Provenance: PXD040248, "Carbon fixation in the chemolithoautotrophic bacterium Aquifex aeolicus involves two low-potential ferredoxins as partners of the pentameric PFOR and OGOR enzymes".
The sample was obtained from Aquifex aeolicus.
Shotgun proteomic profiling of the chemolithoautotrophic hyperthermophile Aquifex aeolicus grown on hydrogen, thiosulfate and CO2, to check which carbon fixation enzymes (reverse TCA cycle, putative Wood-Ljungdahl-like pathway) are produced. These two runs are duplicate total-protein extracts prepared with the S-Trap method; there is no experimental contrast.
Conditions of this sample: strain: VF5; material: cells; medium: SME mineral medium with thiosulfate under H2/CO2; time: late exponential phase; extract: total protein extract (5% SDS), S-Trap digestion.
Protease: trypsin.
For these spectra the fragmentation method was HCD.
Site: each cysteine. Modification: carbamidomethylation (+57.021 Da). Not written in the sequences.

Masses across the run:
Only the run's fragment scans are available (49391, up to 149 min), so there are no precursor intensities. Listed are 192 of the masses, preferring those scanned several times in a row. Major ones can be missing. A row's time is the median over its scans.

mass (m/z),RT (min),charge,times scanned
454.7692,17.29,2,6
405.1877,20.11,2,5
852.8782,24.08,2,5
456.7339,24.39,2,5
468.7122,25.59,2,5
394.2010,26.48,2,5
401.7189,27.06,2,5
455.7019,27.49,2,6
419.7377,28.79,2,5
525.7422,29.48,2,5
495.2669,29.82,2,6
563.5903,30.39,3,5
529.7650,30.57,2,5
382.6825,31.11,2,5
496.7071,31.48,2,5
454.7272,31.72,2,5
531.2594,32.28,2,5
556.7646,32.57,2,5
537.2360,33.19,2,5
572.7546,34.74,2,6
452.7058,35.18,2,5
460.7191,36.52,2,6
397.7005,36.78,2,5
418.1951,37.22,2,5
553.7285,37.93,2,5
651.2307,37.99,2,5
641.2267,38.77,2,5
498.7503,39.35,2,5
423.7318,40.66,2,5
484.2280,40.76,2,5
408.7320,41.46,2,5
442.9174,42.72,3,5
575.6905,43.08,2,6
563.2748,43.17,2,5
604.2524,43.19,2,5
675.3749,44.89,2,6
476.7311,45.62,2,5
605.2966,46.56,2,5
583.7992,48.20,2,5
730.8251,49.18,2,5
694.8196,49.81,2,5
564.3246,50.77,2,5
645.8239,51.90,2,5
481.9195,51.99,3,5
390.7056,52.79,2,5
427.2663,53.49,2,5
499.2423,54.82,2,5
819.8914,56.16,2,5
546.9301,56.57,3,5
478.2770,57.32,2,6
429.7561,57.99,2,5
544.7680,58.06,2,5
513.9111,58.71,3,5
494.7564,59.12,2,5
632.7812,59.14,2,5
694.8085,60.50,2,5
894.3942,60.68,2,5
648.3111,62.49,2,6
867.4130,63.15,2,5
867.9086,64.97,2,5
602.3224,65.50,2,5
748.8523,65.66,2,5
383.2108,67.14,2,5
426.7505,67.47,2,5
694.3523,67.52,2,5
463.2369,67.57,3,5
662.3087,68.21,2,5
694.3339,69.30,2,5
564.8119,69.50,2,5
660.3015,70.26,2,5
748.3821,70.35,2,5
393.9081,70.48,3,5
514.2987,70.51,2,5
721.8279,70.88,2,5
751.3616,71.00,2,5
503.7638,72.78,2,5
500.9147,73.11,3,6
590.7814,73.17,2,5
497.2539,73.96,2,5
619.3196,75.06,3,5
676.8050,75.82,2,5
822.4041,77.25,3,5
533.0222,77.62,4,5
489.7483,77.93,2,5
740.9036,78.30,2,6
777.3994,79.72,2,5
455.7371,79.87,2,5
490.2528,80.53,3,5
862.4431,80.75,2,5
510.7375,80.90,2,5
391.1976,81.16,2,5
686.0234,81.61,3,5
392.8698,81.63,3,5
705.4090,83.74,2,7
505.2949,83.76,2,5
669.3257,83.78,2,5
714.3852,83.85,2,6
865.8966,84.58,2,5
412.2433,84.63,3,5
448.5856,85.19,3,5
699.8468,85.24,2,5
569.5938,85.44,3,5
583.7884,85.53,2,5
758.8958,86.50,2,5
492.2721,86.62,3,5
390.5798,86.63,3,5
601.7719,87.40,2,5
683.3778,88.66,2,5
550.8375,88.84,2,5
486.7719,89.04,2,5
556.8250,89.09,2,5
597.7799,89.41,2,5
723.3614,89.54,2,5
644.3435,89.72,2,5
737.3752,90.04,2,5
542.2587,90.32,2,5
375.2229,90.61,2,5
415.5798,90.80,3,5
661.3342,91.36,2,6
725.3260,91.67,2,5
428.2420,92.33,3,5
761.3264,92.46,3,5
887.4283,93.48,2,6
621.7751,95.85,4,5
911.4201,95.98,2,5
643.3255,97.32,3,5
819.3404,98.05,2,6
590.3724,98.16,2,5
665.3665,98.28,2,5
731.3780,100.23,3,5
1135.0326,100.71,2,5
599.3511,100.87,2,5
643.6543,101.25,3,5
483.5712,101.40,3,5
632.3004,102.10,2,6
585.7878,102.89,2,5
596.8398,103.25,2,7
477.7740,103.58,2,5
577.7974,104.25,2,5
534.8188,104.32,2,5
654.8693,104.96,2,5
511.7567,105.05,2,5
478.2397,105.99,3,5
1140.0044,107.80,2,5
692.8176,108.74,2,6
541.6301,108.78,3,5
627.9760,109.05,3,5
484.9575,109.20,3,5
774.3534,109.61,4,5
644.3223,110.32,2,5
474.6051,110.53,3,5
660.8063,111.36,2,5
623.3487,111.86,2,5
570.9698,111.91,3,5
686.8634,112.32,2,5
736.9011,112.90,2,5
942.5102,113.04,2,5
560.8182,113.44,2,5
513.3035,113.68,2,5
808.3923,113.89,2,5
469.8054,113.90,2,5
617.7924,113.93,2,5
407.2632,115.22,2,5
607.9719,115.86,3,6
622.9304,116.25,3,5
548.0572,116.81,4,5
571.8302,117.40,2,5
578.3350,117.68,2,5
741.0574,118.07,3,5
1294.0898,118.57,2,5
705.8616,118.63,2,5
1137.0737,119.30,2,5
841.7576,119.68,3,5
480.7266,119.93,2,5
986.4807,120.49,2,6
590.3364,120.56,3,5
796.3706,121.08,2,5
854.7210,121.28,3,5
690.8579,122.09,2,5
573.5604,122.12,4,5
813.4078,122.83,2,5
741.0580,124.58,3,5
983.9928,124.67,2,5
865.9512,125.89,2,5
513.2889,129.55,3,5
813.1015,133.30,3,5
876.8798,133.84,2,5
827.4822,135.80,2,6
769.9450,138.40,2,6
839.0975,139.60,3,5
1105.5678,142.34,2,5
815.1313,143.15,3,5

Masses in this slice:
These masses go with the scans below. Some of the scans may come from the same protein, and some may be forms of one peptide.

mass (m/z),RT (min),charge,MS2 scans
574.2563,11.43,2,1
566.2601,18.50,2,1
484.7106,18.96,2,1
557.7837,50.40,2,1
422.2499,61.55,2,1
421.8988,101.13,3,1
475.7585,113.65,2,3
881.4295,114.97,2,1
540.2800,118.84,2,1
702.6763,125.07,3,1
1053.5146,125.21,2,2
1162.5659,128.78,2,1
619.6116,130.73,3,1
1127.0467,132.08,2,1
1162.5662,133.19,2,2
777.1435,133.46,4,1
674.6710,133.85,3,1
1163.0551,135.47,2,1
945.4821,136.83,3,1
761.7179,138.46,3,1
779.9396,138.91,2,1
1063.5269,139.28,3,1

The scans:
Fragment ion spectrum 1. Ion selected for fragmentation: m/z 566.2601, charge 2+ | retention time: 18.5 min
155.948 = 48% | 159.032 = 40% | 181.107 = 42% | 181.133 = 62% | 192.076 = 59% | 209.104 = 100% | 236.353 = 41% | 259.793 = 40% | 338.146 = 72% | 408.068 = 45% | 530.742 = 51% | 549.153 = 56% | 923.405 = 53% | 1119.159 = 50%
Hits:
1) AHEMSSIDNK (0.90)
Protein: Bifunctional NAD(P)H-hydrate repair enzyme Nnr (nnr, O67377)
Ions assigned: 209.104 (b2); 338.146 (b3); 923.405 (y8); 530.742 (y9²⁺); 181.107 (a2)

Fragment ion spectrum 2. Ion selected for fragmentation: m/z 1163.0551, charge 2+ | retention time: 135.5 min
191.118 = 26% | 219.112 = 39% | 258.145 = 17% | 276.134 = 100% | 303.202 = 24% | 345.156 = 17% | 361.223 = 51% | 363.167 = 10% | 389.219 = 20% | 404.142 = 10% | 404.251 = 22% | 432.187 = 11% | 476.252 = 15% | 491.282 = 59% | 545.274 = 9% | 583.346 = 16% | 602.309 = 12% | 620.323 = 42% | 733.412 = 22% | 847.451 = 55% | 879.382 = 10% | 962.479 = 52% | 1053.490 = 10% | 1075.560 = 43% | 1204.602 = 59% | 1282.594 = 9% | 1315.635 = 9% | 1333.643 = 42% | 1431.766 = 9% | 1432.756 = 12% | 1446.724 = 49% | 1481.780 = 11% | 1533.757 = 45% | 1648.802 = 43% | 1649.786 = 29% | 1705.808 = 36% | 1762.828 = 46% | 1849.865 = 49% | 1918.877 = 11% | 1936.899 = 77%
Hits:
1) AFGISSGGN(+0.98)SLEELDNLESTGVK (0.95)
Protein: Uncharacterized lipoprotein aq_1262 (aq_1262, O67301)
Ions assigned: 276.134 (b3); 1936.899 (y19); 1204.602 (y11); 491.282 (y5); 847.451 (y8); 962.479 (y9); 361.223 (a4); 1446.724 (y13); 1849.865 (y18); 1762.828 (y17); 1533.757 (y14); 1075.560 (y10); 1648.802 (y15); 1333.643 (y12); 620.323 (y6); 219.112 (b2); 1705.808 (b17); 191.118 (a2); 303.202 (y3); 733.412 (y7); 404.251 (y4); 389.219 (b4); 258.145 (internal GIS); 476.252 (b5); 602.309 (y6-H2O); 1918.877 (y19-H2O); 879.382 (b10); 1315.635 (y12-H2O); 545.274 (b6-H2O)

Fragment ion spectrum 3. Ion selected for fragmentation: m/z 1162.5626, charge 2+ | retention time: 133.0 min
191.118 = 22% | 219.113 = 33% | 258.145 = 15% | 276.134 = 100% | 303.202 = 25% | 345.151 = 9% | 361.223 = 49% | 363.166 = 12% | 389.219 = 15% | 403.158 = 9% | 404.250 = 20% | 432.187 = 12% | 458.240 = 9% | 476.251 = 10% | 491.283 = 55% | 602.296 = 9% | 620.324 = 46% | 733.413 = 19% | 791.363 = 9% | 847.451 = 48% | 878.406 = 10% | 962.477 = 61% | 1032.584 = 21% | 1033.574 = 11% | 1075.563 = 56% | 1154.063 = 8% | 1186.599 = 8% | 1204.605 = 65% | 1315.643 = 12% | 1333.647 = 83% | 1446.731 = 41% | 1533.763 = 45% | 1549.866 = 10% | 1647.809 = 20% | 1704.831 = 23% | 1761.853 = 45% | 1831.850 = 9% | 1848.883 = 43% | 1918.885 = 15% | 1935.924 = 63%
Against scan 2, this peptide measures about 0.99 Da lighter. The peaks in common include that scan's y7, y8, y9, y10, y11, y12, y13 and y14. Moved by the same mass: scan 2's b10 to 878.406, y15 to 1647.809, y17 to 1761.853, y18 to 1848.883, y19 to 1935.924.
Hits:
1) AFGISSGGNSLEELDNLESTGVK (0.99)
Protein: Uncharacterized lipoprotein aq_1262 (aq_1262, O67301)
Ions assigned: 276.134 (b3); 1333.647 (y12); 1204.605 (y11); 1935.924 (y19); 962.477 (y9); 1075.563 (y10); 491.283 (y5); 361.223 (a4); 847.451 (y8); 620.324 (y6); 1533.763 (y14); 1761.853 (y17); 1848.883 (y18); 1446.731 (y13); 219.113 (b2); 303.202 (y3); 191.118 (a2); 1647.809 (y15); 404.250 (y4); 733.413 (y7); 389.219 (b4); 258.145 (internal GIS); 1918.885 (y19-NH3); 1315.643 (y12-H2O); 476.251 (b5); 878.406 (b10); 602.296 (b7-H2O); 1831.850 (y18-NH3); 458.240 (b5-H2O); 791.363 (b9); 1186.599 (y11-H2O)

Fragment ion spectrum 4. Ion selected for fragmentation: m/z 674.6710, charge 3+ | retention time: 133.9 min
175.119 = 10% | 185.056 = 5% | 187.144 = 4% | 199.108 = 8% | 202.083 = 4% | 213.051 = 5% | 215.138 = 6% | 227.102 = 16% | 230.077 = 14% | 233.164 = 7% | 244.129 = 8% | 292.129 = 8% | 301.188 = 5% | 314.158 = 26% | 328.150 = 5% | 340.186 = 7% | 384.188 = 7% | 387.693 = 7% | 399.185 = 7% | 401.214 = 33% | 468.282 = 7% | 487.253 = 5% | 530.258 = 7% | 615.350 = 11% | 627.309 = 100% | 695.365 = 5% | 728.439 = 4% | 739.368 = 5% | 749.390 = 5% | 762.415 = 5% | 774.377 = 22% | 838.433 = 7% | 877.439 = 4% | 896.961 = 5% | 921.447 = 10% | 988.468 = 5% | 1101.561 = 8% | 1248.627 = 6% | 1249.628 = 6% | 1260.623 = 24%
Hits:
1) DNSGFIKPELFFPEPER (0.99)
Protein: Uncharacterized lipoprotein aq_1262 (aq_1262, O67301)
Ions assigned: 627.309 (y5); 401.214 (y3); 314.158 (y5²⁺); 1260.623 (y10); 774.377 (y6); 227.102 (internal PE); 230.077 (b2); 175.119 (y1); 921.447 (y7); 199.108 (internal PE-CO); 1101.561 (b10); 292.129 (internal SGF); 384.188 (y3-NH3); 468.282 (internal IKPE); 387.693 (y6²⁺); 530.258 (y4); 340.186 (internal PEL); 1249.628 (b11 13C); 1248.627 (b11); 896.961 (y15²⁺); 487.253 (internal PELF); 988.468 (b9); 213.051 (b2-NH3); 202.083 (a2)

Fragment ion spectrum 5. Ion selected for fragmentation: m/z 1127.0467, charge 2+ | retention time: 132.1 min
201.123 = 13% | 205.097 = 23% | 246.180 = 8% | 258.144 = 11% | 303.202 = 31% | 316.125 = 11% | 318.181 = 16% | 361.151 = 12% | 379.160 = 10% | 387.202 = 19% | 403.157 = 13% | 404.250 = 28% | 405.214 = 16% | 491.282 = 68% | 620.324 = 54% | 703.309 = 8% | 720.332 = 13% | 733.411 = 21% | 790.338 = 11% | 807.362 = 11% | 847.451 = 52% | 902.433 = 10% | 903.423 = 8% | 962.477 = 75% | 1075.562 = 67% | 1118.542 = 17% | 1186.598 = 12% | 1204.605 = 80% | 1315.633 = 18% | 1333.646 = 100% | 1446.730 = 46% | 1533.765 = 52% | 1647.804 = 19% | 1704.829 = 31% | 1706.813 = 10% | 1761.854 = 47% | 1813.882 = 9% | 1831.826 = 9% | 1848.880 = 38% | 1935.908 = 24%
Relative to scan 3, this peptide measures about 71.03 Da lighter. Recurring here: scan 3's y11, y12, y13, y14, y15, y17, y18 and y19. Moved by the same mass: that scan's b3 to 205.097 (b2 here), b4 to 318.181 (b3 here), b5 to 405.214 (b4 here), b9 to 720.332 (b8 here), b10 to 807.362 (b9 here).
Hits:
1) FGISSGGNSLEELDNLESTGVK (0.99)
Protein: Uncharacterized lipoprotein aq_1262 (aq_1262, O67301)
Ions assigned: 1333.646 (y12); 1204.605 (y11); 962.477 (y9); 491.282 (y5); 1075.562 (y10); 620.324 (y6); 847.451 (y8); 1533.765 (y14); 1761.854 (y17); 1446.730 (y13); 1848.880 (y18); 1704.829 (y16); 303.202 (y3); 404.250 (y4); 1935.908 (y19); 205.097 (b2); 733.411 (y7); 1647.804 (y15); 387.202 (b4-H2O); 1315.633 (y12-H2O); 1118.542 (precursor-NH3²⁺); 318.181 (b3); 405.214 (b4); 201.123 (internal IS); 720.332 (b8); 1186.598 (y11-H2O); 807.362 (b9); 790.338 (b9-NH3); 258.144 (internal GIS); 316.125 (internal SGGN); 902.433 (b10-H2O); 1831.826 (b18-H2O); 246.180 (y2); 703.309 (b8-NH3); 903.423 (b10-NH3)

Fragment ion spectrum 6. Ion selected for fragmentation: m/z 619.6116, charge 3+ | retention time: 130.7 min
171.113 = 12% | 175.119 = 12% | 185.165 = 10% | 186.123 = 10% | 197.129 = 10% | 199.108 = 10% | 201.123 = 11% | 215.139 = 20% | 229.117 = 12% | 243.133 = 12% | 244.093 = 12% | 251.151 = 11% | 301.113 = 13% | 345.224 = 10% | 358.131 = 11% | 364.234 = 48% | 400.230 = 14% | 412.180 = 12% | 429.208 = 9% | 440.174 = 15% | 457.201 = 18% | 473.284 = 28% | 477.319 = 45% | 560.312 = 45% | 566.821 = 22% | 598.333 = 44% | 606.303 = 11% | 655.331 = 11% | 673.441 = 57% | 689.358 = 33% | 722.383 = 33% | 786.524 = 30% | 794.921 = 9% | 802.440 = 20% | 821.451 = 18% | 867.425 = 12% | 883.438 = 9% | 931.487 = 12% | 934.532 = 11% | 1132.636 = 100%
Hits: unassigned
Seems to contain ions of: GNPTVEVEVELESGALGR (3+), giving 175.119 (y1); 345.224 (y3); 473.284 (y5); 560.312 (y6); 689.358 (y7); 802.440 (y8); 931.487 (y9)

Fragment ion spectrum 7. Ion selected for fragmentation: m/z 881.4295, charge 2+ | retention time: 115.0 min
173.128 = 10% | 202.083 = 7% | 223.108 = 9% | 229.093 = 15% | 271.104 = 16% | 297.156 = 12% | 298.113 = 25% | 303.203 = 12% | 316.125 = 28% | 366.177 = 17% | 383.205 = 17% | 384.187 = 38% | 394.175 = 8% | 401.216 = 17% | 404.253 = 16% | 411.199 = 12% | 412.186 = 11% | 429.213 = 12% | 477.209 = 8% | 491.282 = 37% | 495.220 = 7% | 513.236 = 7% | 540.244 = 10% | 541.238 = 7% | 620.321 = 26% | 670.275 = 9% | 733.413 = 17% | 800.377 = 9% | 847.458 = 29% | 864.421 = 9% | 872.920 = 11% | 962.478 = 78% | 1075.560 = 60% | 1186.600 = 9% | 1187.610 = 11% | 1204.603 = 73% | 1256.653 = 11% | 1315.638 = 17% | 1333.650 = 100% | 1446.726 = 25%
Against scan 5, the neutral mass is about 491.23 Da lighter. Recurring here: that scan's y6, y7, y8, y9, y10, y11, y12 and y13. Moved by the same mass: that scan's b8 to 229.093 (b3 here), b9 to 316.125 (b4 here).
Hits:
1) GGNSLEELDNLESTGVK (0.99)
Protein: Uncharacterized lipoprotein aq_1262 (aq_1262, O67301)
Ions assigned: 1333.650 (y12); 962.478 (y9); 1204.603 (y11); 1075.560 (y10); 491.282 (y5); 847.458 (y8); 316.125 (b4); 620.321 (y6); 1446.726 (y13); 298.113 (b4-H2O); 401.216 (a5); 1315.638 (y12-H2O); 733.413 (y7); 404.253 (y4); 229.093 (b3); 411.199 (b5-H2O); 303.203 (y3); 429.213 (b5); 872.920 (precursor-NH3²⁺); 412.186 (b5-NH3); 1187.610 (y11-H2O 13C); 540.244 (b6-H2O); 1186.600 (y11-H2O); 800.377 (b8); 670.275 (b7-NH3); 202.083 (internal NS)

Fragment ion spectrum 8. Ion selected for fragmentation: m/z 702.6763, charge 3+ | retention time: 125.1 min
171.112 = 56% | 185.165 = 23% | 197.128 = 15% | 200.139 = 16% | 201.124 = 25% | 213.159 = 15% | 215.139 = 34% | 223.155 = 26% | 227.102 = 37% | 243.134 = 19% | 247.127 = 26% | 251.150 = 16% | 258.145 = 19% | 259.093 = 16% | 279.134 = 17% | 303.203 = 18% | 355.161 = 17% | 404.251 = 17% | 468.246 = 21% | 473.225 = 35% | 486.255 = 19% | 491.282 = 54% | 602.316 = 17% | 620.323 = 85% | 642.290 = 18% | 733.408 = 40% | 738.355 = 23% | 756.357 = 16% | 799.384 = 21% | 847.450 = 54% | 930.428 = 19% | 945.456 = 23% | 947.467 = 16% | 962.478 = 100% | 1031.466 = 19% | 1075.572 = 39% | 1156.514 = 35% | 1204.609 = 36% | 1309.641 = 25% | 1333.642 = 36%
Compared with scan 5, this peptide measures about 147.07 Da lighter. Shared peaks include that scan's y5, y6, y7, y8, y9, y10, y11 and y12. Moved by the same mass: scan 5's b3 to 171.112 (b2 here), b4 to 258.145 (b3 here).
Hits:
1) GISSGGNSLEELDNLESTGVK (0.99)
Protein: Uncharacterized lipoprotein aq_1262 (aq_1262, O67301)
Ions assigned: 962.478 (y9); 620.323 (y6); 171.112 (b2); 491.282 (y5); 847.450 (y8); 733.408 (y7); 1075.572 (y10); 1333.642 (y12); 1204.609 (y11); 473.225 (y9-NH3²⁺); 215.139 (internal LE-CO); 201.124 (internal IS); 945.456 (y9-NH3); 1031.466 (b11); 258.145 (b3); 243.134 (internal LE); 642.290 (b8-H2O); 303.203 (y3); 404.251 (y4); 602.316 (y6-H2O); 259.093 (internal EE); 756.357 (b9-NH3)

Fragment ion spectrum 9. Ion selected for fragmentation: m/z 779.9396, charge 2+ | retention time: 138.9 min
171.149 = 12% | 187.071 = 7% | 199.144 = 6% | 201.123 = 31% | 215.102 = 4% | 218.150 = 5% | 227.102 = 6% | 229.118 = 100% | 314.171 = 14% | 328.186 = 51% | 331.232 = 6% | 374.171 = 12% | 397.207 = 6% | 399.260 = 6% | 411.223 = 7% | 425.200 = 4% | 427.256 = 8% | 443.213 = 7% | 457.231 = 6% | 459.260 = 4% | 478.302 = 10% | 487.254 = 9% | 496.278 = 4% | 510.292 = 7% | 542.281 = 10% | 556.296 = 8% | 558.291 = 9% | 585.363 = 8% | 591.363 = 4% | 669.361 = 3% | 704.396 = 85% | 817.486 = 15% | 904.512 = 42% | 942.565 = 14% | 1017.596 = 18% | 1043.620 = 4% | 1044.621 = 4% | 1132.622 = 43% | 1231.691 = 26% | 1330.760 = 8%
Hits:
1) VEVVDISIPEFLAK (0.99)
Protein: Bifunctional NAD(P)H-hydrate repair enzyme Nnr (nnr, O67377)
Ions assigned: 229.118 (b2); 704.396 (y6); 328.186 (b3); 1132.622 (y10); 904.512 (y8); 201.123 (a2); 1231.691 (y11); 1017.596 (y9); 817.486 (y7); 314.171 (internal VVD); 171.149 (internal VV-CO); 374.171 (internal PEF); 478.302 (y4); 542.281 (b5); 487.254 (internal IPEF); 558.291 (internal PEFLA); 1330.760 (y12); 427.256 (b4); 443.213 (internal EVVD); 199.144 (internal VV); 227.102 (internal PE); 399.260 (a4); 331.232 (y3); 218.150 (y2); 215.102 (internal VD)

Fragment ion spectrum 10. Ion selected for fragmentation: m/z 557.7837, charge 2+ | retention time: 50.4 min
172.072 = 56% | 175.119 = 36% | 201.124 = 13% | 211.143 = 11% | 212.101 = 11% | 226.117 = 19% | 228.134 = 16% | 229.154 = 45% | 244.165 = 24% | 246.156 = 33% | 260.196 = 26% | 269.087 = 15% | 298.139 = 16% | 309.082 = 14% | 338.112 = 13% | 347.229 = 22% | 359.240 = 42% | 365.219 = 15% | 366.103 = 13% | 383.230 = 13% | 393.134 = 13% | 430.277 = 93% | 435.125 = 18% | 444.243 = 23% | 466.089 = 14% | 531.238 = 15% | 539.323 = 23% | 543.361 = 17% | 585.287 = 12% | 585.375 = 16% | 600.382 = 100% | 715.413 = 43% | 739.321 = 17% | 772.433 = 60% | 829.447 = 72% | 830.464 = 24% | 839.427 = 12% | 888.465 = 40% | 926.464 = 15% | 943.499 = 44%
Hits:
1) GNNGGDGLALAR (0.99)
Protein: Bifunctional NAD(P)H-hydrate repair enzyme Nnr (nnr, O67377)
Ions assigned: 600.382 (y6); 430.277 (y4); 829.447 (y9); 772.433 (y8); 172.072 (b2); 943.499 (y10); 715.413 (y7); 359.240 (y3); 175.119 (y1); 246.156 (y2); 543.361 (y5); 269.087 (b3-NH3); 926.464 (y10-NH3)

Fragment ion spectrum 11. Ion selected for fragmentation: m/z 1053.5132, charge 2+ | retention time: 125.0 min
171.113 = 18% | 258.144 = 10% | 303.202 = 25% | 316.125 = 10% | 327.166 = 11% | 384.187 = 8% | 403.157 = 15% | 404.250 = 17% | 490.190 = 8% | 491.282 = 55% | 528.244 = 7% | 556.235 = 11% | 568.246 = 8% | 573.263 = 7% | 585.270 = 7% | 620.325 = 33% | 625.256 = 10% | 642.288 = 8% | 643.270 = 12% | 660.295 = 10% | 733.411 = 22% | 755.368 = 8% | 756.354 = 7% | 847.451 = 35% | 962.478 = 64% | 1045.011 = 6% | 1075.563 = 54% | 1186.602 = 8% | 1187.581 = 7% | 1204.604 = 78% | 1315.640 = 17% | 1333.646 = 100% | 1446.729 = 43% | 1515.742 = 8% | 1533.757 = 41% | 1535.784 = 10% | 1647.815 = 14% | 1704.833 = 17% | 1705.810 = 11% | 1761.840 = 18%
Same neutral mass as scan 8, in a different charge state and at about the same time. The peaks in common include scan 8's y5, y6, y7, y8, y9, y10, y11 and y12.
Hits:
1) GISSGGNSLEELDNLESTGVK (0.99)
Protein: Uncharacterized lipoprotein aq_1262 (aq_1262, O67301)
Ions assigned: 1333.646 (y12); 1204.604 (y11); 962.478 (y9); 491.282 (y5); 1075.563 (y10); 1446.729 (y13); 1533.757 (y14); 847.451 (y8); 620.325 (y6); 303.202 (y3); 733.411 (y7); 1761.840 (y17); 171.113 (b2); 404.250 (y4); 1704.833 (y16); 1315.640 (y12-H2O); 1647.815 (y15); 643.270 (b8-NH3); 327.166 (b4-H2O); 556.235 (b7-NH3); 660.295 (b8); 258.144 (b3); 316.125 (internal SGGN); 1186.602 (y11-H2O); 642.288 (b8-H2O); 755.368 (b9-H2O); 1515.742 (y14-H2O); 384.187 (b5-H2O); 1187.581 (y11-NH3); 573.263 (b7); 756.354 (b9-NH3)

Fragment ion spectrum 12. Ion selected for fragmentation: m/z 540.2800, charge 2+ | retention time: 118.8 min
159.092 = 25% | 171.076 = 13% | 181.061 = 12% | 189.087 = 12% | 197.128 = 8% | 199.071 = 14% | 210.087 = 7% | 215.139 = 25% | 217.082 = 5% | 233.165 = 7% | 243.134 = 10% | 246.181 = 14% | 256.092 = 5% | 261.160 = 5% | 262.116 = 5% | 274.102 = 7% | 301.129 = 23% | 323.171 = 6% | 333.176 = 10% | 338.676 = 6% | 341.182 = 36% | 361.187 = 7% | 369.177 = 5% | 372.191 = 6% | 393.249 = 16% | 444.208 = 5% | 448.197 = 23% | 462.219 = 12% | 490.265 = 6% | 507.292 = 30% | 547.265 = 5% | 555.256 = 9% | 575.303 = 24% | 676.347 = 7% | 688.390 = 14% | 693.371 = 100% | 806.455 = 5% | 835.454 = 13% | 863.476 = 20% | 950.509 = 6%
Hits:
1) ESGIWNFVK (0.99)
Protein: Uncharacterized lipoprotein aq_1262 (aq_1262, O67301)
Ions assigned: 693.371 (y5); 507.292 (y4); 159.092 (immonium W); 301.129 (internal WN); 448.197 (internal WNF); 863.476 (y7); 393.249 (y3); 199.071 (b2-H2O); 246.181 (y2); 189.087 (a2); 555.256 (b5-H2O); 274.102 (b3); 676.347 (y5-NH3); 361.187 (internal NFV); 950.509 (y8); 490.265 (y4-NH3); 338.676 (y5-NH3²⁺); 547.265 (internal WNFV); 262.116 (internal NF); 256.092 (b3-H2O); 217.082 (b2); 369.177 (b4-H2O); 806.455 (y6)
Likely also present: ELFLLEADK (2+), giving 243.134 (b2); 333.176 (y3); 462.219 (y4); 575.303 (y5); 688.390 (y6); 835.454 (y7)

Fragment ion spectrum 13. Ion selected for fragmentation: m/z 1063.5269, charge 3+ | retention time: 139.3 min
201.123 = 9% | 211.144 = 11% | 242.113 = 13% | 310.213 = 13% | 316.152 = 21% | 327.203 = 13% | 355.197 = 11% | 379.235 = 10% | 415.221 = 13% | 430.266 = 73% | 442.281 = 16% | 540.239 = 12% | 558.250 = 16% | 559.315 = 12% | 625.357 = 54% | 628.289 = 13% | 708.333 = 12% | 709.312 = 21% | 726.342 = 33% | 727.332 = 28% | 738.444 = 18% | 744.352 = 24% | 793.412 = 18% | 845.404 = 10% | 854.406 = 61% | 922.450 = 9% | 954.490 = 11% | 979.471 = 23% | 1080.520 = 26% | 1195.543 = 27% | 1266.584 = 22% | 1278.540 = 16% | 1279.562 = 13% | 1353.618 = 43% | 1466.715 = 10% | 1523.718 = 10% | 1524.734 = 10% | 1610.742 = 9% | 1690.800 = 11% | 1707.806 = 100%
Hits:
1) EINNSSVPIVSIDIPSGLSADTGESFEPSVK (0.90)
Protein: Bifunctional NAD(P)H-hydrate repair enzyme Nnr (nnr, O67377)
Ions assigned: 1707.806 (y17); 430.266 (y4); 854.406 (y17²⁺); 625.357 (internal PIVSID); 1353.618 (y13); 726.342 (b7-H2O); 727.332 (b7-NH3); 1195.543 (y11); 1080.520 (y10); 744.352 (b7); 979.471 (y9); 1266.584 (y12); 316.152 (internal SID); 793.412 (y7); 558.250 (b5); 310.213 (internal VPI); 242.113 (internal PSG); 415.221 (internal VSID); 540.239 (b5-H2O); 559.315 (y5); 954.490 (b9); 355.197 (internal IPSG); 211.144 (internal PI); 1524.734 (y15 13C); 845.404 (y17-H2O²⁺); 1523.718 (y15); 1466.715 (y14); 201.123 (internal SI); 922.450 (y8); 1610.742 (y16)

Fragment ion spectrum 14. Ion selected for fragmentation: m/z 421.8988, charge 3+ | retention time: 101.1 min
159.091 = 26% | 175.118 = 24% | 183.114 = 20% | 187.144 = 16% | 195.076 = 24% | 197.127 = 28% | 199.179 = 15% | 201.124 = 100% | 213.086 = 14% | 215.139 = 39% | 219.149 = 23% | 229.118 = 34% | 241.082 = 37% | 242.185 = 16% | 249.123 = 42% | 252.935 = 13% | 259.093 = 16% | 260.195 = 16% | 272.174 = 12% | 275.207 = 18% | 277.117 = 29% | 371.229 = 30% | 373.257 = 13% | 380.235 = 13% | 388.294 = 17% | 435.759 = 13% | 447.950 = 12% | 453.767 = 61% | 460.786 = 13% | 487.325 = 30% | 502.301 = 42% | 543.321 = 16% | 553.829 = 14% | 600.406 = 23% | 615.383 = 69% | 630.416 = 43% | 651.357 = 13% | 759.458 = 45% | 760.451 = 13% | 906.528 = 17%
Hits:
1) EEVFEEILKK (0.99)
Protein: Transcriptional regulator (TetR/AcrR family) (acrR3, O66635)
Ions assigned: 453.767 (y7²⁺); 759.458 (y6); 630.416 (y5); 241.082 (b2-H2O); 371.229 (y6-H2O²⁺); 275.207 (y2); 388.294 (y3); 906.528 (y7); 259.093 (b2); 380.235 (y6²⁺)

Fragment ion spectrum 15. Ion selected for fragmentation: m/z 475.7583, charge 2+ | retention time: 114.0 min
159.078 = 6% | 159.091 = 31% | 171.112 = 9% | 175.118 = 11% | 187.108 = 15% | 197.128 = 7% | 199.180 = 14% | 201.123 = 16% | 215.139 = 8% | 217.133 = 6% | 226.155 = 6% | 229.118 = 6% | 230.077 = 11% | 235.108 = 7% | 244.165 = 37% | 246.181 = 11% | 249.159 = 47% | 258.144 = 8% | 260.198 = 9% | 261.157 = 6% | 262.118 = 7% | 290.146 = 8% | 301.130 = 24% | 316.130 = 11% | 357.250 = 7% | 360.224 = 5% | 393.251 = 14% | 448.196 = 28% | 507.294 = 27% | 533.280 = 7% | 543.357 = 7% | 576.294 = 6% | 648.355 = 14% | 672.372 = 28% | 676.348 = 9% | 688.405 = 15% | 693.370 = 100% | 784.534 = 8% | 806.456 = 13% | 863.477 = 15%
Compared with scan 12, the neutral mass is about 129.04 Da lighter. Recurring here: scan 12's y2, y3, y4, y5, y6 and y7.
Hits:
1) SGIWNFVK (0.99)
Protein: Uncharacterized lipoprotein aq_1262 (aq_1262, O67301)
Ions assigned: 693.370 (y5); 159.091 (immonium W); 448.196 (internal WNF); 507.294 (y4); 863.477 (y7); 393.251 (y3); 806.456 (y6); 246.181 (y2); 676.348 (y5-NH3); 258.144 (b3)

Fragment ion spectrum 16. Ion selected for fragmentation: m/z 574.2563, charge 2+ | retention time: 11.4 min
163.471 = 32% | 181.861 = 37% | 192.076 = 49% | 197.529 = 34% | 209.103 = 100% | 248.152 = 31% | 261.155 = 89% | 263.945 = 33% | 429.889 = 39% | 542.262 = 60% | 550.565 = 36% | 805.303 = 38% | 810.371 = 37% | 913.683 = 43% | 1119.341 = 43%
Hits:
1) AHEM(+15.99)SSIDNK (0.90)
Protein: Bifunctional NAD(P)H-hydrate repair enzyme Nnr (nnr, O67377)
Ions assigned: 209.103 (b2); 261.155 (y2); 810.371 (y7)

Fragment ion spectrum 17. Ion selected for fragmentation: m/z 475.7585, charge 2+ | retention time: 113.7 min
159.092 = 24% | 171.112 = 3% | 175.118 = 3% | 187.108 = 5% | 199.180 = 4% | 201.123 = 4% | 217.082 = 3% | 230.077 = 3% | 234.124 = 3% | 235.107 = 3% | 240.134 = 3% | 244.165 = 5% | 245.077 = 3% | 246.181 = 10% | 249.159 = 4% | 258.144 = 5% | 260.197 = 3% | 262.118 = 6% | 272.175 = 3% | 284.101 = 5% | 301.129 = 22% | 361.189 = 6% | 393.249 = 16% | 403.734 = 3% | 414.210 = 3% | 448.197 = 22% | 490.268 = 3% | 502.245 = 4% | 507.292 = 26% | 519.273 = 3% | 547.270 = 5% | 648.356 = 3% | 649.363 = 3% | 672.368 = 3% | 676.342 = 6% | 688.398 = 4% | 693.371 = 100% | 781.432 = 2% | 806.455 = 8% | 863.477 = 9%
Same precursor as scan 15 and at about the same time. The peaks in common include that scan's b3, y2, y3, y4, y5, y6 and y7.
Hits:
1) SGIWNFVK (0.99)
Protein: Uncharacterized lipoprotein aq_1262 (aq_1262, O67301)
Ions assigned: 693.371 (y5); 507.292 (y4); 159.092 (immonium W); 301.129 (internal WN); 448.197 (internal WNF); 393.249 (y3); 246.181 (y2); 863.477 (y7); 806.455 (y6); 262.118 (internal NF); 361.189 (internal NFV); 676.342 (y5-NH3); 258.144 (b3); 547.270 (internal WNFV); 490.268 (y4-NH3); 414.210 (internal IWN); 403.734 (y6²⁺); 240.134 (b3-H2O); 234.124 (internal NF-CO); 171.112 (internal GI)

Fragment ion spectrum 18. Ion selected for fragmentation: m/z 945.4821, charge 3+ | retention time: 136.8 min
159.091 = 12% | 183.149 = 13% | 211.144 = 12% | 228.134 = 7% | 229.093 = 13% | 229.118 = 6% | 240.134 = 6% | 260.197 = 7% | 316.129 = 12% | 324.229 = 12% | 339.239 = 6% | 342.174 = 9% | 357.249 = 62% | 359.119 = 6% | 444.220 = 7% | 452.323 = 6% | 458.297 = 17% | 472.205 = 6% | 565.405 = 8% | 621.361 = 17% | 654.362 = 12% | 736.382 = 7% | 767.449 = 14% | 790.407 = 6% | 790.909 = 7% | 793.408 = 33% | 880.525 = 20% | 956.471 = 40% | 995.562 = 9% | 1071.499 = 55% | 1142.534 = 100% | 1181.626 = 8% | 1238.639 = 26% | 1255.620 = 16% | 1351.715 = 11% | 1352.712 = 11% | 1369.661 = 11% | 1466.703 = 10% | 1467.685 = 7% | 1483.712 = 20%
Hits:
1) WEKPILIDADGINNLADYGDYTPLK (0.99)
Protein: Bifunctional NAD(P)H-hydrate repair enzyme Nnr (nnr, O67377)
Ions assigned: 1142.534 (y10); 357.249 (y3); 1071.499 (y9); 956.471 (y8); 793.408 (y7); 1238.639 (b11); 880.525 (b7); 1483.712 (y13); 458.297 (y4); 621.361 (y5); 1255.620 (y11); 767.449 (b6); 229.093 (internal NN); 183.149 (internal PI-CO); 324.229 (internal PIL); 316.129 (b2); 211.144 (internal PI); 654.362 (b5); 159.091 (immonium W); 1369.661 (y12); 1352.712 (b12 13C); 1351.715 (b12); 342.174 (internal INN); 995.562 (b8); 1181.626 (b10); 444.220 (b3); 790.909 (b14²⁺ 13C); 228.134 (internal IN); 736.382 (y6); 260.197 (y2); 339.239 (y3-H2O); 359.119 (internal DADG); 229.118 (internal ID); 452.323 (internal KPIL); 790.407 (b14²⁺)

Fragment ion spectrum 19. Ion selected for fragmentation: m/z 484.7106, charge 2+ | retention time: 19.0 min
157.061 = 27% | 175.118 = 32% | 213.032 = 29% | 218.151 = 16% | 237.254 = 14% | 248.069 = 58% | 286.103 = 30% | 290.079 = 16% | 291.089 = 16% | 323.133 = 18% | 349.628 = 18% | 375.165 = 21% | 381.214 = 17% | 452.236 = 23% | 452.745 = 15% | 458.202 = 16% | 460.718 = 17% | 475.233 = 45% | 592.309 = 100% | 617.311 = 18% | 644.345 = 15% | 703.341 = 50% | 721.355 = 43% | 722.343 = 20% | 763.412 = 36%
Hits:
1) SCEPNYAK (0.98)
Protein: Transcriptional regulator (TetR/AcrR family) (acrR3, O66635)
Ions assigned: 592.309 (y5); 248.069 (b2); 703.341 (y6-H2O); 721.355 (y6); 375.165 (internal PNY); 381.214 (y3); 218.151 (y2); 290.079 (internal CE)

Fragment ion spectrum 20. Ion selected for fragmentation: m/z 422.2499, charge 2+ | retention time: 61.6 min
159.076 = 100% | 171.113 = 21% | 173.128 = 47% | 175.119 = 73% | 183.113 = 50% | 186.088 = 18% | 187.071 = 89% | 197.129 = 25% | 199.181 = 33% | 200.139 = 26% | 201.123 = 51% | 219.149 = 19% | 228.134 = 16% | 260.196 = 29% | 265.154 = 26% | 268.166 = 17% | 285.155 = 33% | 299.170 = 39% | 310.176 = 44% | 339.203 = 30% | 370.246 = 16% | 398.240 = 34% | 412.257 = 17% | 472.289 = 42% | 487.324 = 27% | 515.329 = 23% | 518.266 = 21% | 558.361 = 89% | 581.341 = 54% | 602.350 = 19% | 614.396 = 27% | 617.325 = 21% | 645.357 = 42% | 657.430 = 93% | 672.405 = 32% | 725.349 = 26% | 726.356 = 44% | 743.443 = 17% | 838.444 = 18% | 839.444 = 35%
Hits:
1) GEVANLIK (0.99)
Protein: Bifunctional NAD(P)H-hydrate repair enzyme Nnr (nnr, O67377)
Ions assigned: 159.076 (a2); 657.430 (y6); 558.361 (y5); 187.071 (b2); 299.170 (internal ANL); 398.240 (internal VANL); 285.155 (internal VAN); 260.196 (y2); 487.324 (y4); 412.257 (internal ANLI)

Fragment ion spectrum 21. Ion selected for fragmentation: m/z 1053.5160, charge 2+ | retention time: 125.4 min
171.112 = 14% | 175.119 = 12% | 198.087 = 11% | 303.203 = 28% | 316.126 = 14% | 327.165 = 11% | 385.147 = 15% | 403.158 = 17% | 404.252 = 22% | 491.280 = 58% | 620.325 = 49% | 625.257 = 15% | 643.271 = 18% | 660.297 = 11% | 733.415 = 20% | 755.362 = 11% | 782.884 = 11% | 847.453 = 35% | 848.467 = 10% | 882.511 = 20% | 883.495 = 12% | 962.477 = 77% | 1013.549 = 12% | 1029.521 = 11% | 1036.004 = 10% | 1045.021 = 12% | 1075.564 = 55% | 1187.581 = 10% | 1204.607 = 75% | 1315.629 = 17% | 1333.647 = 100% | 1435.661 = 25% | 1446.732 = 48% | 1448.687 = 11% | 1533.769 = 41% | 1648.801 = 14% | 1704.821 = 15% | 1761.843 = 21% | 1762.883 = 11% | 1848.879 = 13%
The same precursor as scan 11 and at about the same time. Recurring here: scan 11's y9, y10, y11, y12, y13, y14, y16 and y17.
Hits:
1) GISSGGNSLEELDNLESTGVK (0.99)
Protein: Uncharacterized lipoprotein aq_1262 (aq_1262, O67301)
Ions assigned: 1333.647 (y12); 962.477 (y9); 1204.607 (y11); 491.280 (y5); 1075.564 (y10); 620.325 (y6); 1446.732 (y13); 1533.769 (y14); 847.453 (y8); 303.203 (y3); 404.252 (y4); 1761.843 (y17); 733.415 (y7); 643.271 (b8-NH3); 1315.629 (y12-H2O); 1704.821 (y16); 316.126 (internal SGGN); 171.112 (b2); 1848.879 (y18); 660.297 (b8); 327.165 (b4-H2O); 755.362 (b9-H2O); 1187.581 (y11-NH3)

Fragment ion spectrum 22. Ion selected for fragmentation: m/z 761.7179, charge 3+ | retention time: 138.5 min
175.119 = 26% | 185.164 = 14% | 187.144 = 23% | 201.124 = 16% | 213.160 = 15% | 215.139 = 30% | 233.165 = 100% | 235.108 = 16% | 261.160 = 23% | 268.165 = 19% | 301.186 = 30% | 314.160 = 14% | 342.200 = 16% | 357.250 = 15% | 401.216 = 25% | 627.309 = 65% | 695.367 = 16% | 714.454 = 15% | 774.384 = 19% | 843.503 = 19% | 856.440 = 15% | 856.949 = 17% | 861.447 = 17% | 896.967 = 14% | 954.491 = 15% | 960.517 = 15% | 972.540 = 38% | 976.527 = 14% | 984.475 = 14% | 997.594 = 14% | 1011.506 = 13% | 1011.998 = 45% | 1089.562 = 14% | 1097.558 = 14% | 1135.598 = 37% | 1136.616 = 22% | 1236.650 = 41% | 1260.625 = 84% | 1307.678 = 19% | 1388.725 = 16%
Compared with scan 4, the neutral mass is about 261.14 Da heavier. Shared peaks include scan 4's y1, y3, y5, y5²⁺, y6, y10 and y15²⁺.
Hits:
1) FIDN(+0.98)SGFIKPELFFPEPER (0.95)
Protein: Uncharacterized lipoprotein aq_1262 (aq_1262, O67301)
Ions assigned: 233.165 (a2); 1260.625 (y10); 627.309 (y5); 1011.998 (y17²⁺); 175.119 (y1); 401.216 (y3); 261.160 (b2); 774.384 (y6); 1388.725 (y11); 954.491 (y16²⁺); 896.967 (y15²⁺); 314.160 (y5²⁺)

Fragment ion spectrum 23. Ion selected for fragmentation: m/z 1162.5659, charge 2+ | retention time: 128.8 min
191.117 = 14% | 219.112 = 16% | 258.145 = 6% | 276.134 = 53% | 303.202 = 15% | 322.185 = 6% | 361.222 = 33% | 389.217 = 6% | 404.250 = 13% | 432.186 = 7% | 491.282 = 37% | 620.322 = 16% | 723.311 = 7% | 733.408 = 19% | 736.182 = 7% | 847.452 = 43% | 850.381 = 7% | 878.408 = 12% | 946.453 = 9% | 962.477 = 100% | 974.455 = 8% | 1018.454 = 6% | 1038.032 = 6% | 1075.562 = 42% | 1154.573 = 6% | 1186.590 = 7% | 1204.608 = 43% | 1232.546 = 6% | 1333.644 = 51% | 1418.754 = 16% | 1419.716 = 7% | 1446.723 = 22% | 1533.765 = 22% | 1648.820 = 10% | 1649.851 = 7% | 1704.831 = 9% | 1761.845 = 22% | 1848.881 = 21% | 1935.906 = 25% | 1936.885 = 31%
Same precursor as scan 3, but 4 min earlier. Recurring here: scan 3's y10, y11, y12, y13, y14, y17, y18 and y19.
Hits:
1) AFGISSGGNSLEELDNLESTGVK (0.99)
Protein: Uncharacterized lipoprotein aq_1262 (aq_1262, O67301)
Ions assigned: 962.477 (y9); 276.134 (b3); 1333.644 (y12); 847.452 (y8); 1204.608 (y11); 1075.562 (y10); 491.282 (y5); 361.222 (a4); 1935.906 (y19); 1533.765 (y14); 1446.723 (y13); 1761.845 (y17); 1848.881 (y18); 733.408 (y7); 620.322 (y6); 219.112 (b2); 303.202 (y3); 191.117 (a2); 404.250 (y4); 974.455 (b11-NH3); 1186.590 (y11-H2O); 1232.546 (b13-NH3); 258.145 (internal GIS); 389.217 (b4)

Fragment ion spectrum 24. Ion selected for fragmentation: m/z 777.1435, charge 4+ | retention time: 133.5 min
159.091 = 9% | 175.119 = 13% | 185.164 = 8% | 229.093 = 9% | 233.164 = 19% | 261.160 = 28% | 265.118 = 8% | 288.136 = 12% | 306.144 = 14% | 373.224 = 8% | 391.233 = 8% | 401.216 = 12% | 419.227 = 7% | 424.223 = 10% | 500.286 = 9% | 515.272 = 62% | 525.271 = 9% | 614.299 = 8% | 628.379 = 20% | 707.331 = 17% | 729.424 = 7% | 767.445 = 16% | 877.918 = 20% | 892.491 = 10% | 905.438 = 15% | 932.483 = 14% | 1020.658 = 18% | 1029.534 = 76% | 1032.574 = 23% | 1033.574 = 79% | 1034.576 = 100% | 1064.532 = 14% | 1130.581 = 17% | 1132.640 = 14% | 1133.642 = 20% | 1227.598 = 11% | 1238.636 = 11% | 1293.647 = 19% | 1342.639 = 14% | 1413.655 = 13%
Compared with scan 18, this peptide measures about 271.12 Da heavier. The peaks in common include scan 18's b6 and b11. Moved by the same mass: scan 18's y3 to 628.379 (y5 here), y4 to 729.424 (y6 here), y5 to 892.491 (y7 here), y7 to 1064.532 (y9 here), y8 to 1227.598 (y10 here).
Hits:
1) WEKPILIDADGINNLADYGDYTPLKDR (0.90)
Protein: Bifunctional NAD(P)H-hydrate repair enzyme Nnr (nnr, O67377)
Ions assigned: 877.918 (y15²⁺); 628.379 (y5); 707.331 (y12²⁺); 767.445 (b6); 1064.532 (y9); 1342.639 (y11); 1413.655 (y12); 175.119 (y1); 401.216 (y3-NH3); 288.136 (a2); 1238.636 (b11); 1227.598 (y10); 892.491 (y7); 159.091 (immonium W); 614.299 (y10²⁺); 729.424 (y6)

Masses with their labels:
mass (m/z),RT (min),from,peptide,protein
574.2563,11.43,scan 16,AHEM(+15.99)SSIDNK,nnr
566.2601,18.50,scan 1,AHEMSSIDNK,nnr
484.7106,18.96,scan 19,SCEPNYAK,acrR3
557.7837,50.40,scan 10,GNNGGDGLALAR,nnr
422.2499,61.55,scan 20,GEVANLIK,nnr
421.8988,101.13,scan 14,EEVFEEILKK,acrR3
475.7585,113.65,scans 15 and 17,SGIWNFVK,aq_1262
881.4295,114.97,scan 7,GGNSLEELDNLESTGVK,aq_1262
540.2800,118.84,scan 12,ESGIWNFVK,aq_1262
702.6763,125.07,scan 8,GISSGGNSLEELDNLESTGVK,aq_1262
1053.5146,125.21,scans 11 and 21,GISSGGNSLEELDNLESTGVK,aq_1262
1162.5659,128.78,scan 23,AFGISSGGNSLEELDNLESTGVK,aq_1262
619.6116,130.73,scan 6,unlabelled,-
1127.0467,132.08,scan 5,FGISSGGNSLEELDNLESTGVK,aq_1262
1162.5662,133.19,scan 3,AFGISSGGNSLEELDNLESTGVK,aq_1262
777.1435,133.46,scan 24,WEKPILIDADGINNLADYGDYTPLKDR,nnr
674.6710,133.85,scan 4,DNSGFIKPELFFPEPER,aq_1262
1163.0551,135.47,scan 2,AFGISSGGN(+0.98)SLEELDNLESTGVK,aq_1262
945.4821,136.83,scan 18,WEKPILIDADGINNLADYGDYTPLK,nnr
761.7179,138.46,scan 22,FIDN(+0.98)SGFIKPELFFPEPER,aq_1262
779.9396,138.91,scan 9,VEVVDISIPEFLAK,nnr
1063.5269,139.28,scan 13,EINNSSVPIVSIDIPSGLSADTGESFEPSVK,nnr

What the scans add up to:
- Scans 1, 9, 10, 13, 16, 18, 20 and 24: 7 peptides of Bifunctional NAD(P)H-hydrate repair enzyme Nnr (nnr, O67377). These scans cover residues 6-15, 56-67, 131-169, 195-208 and 336-362 of its 499 residues.
- Scans 2, 3, 4, 5, 7, 8, 11, 12, 15, 17, 21, 22 and 23: 8 peptides of Uncharacterized lipoprotein aq_1262 (aq_1262, O67301). These scans cover residues 482-500 and 527-558 of its 564 residues.
- Scans 14 and 19: 2 peptides of Transcriptional regulator (TetR/AcrR family) (acrR3, O66635). These scans cover residues 52-61 and 108-115 of its 179 residues.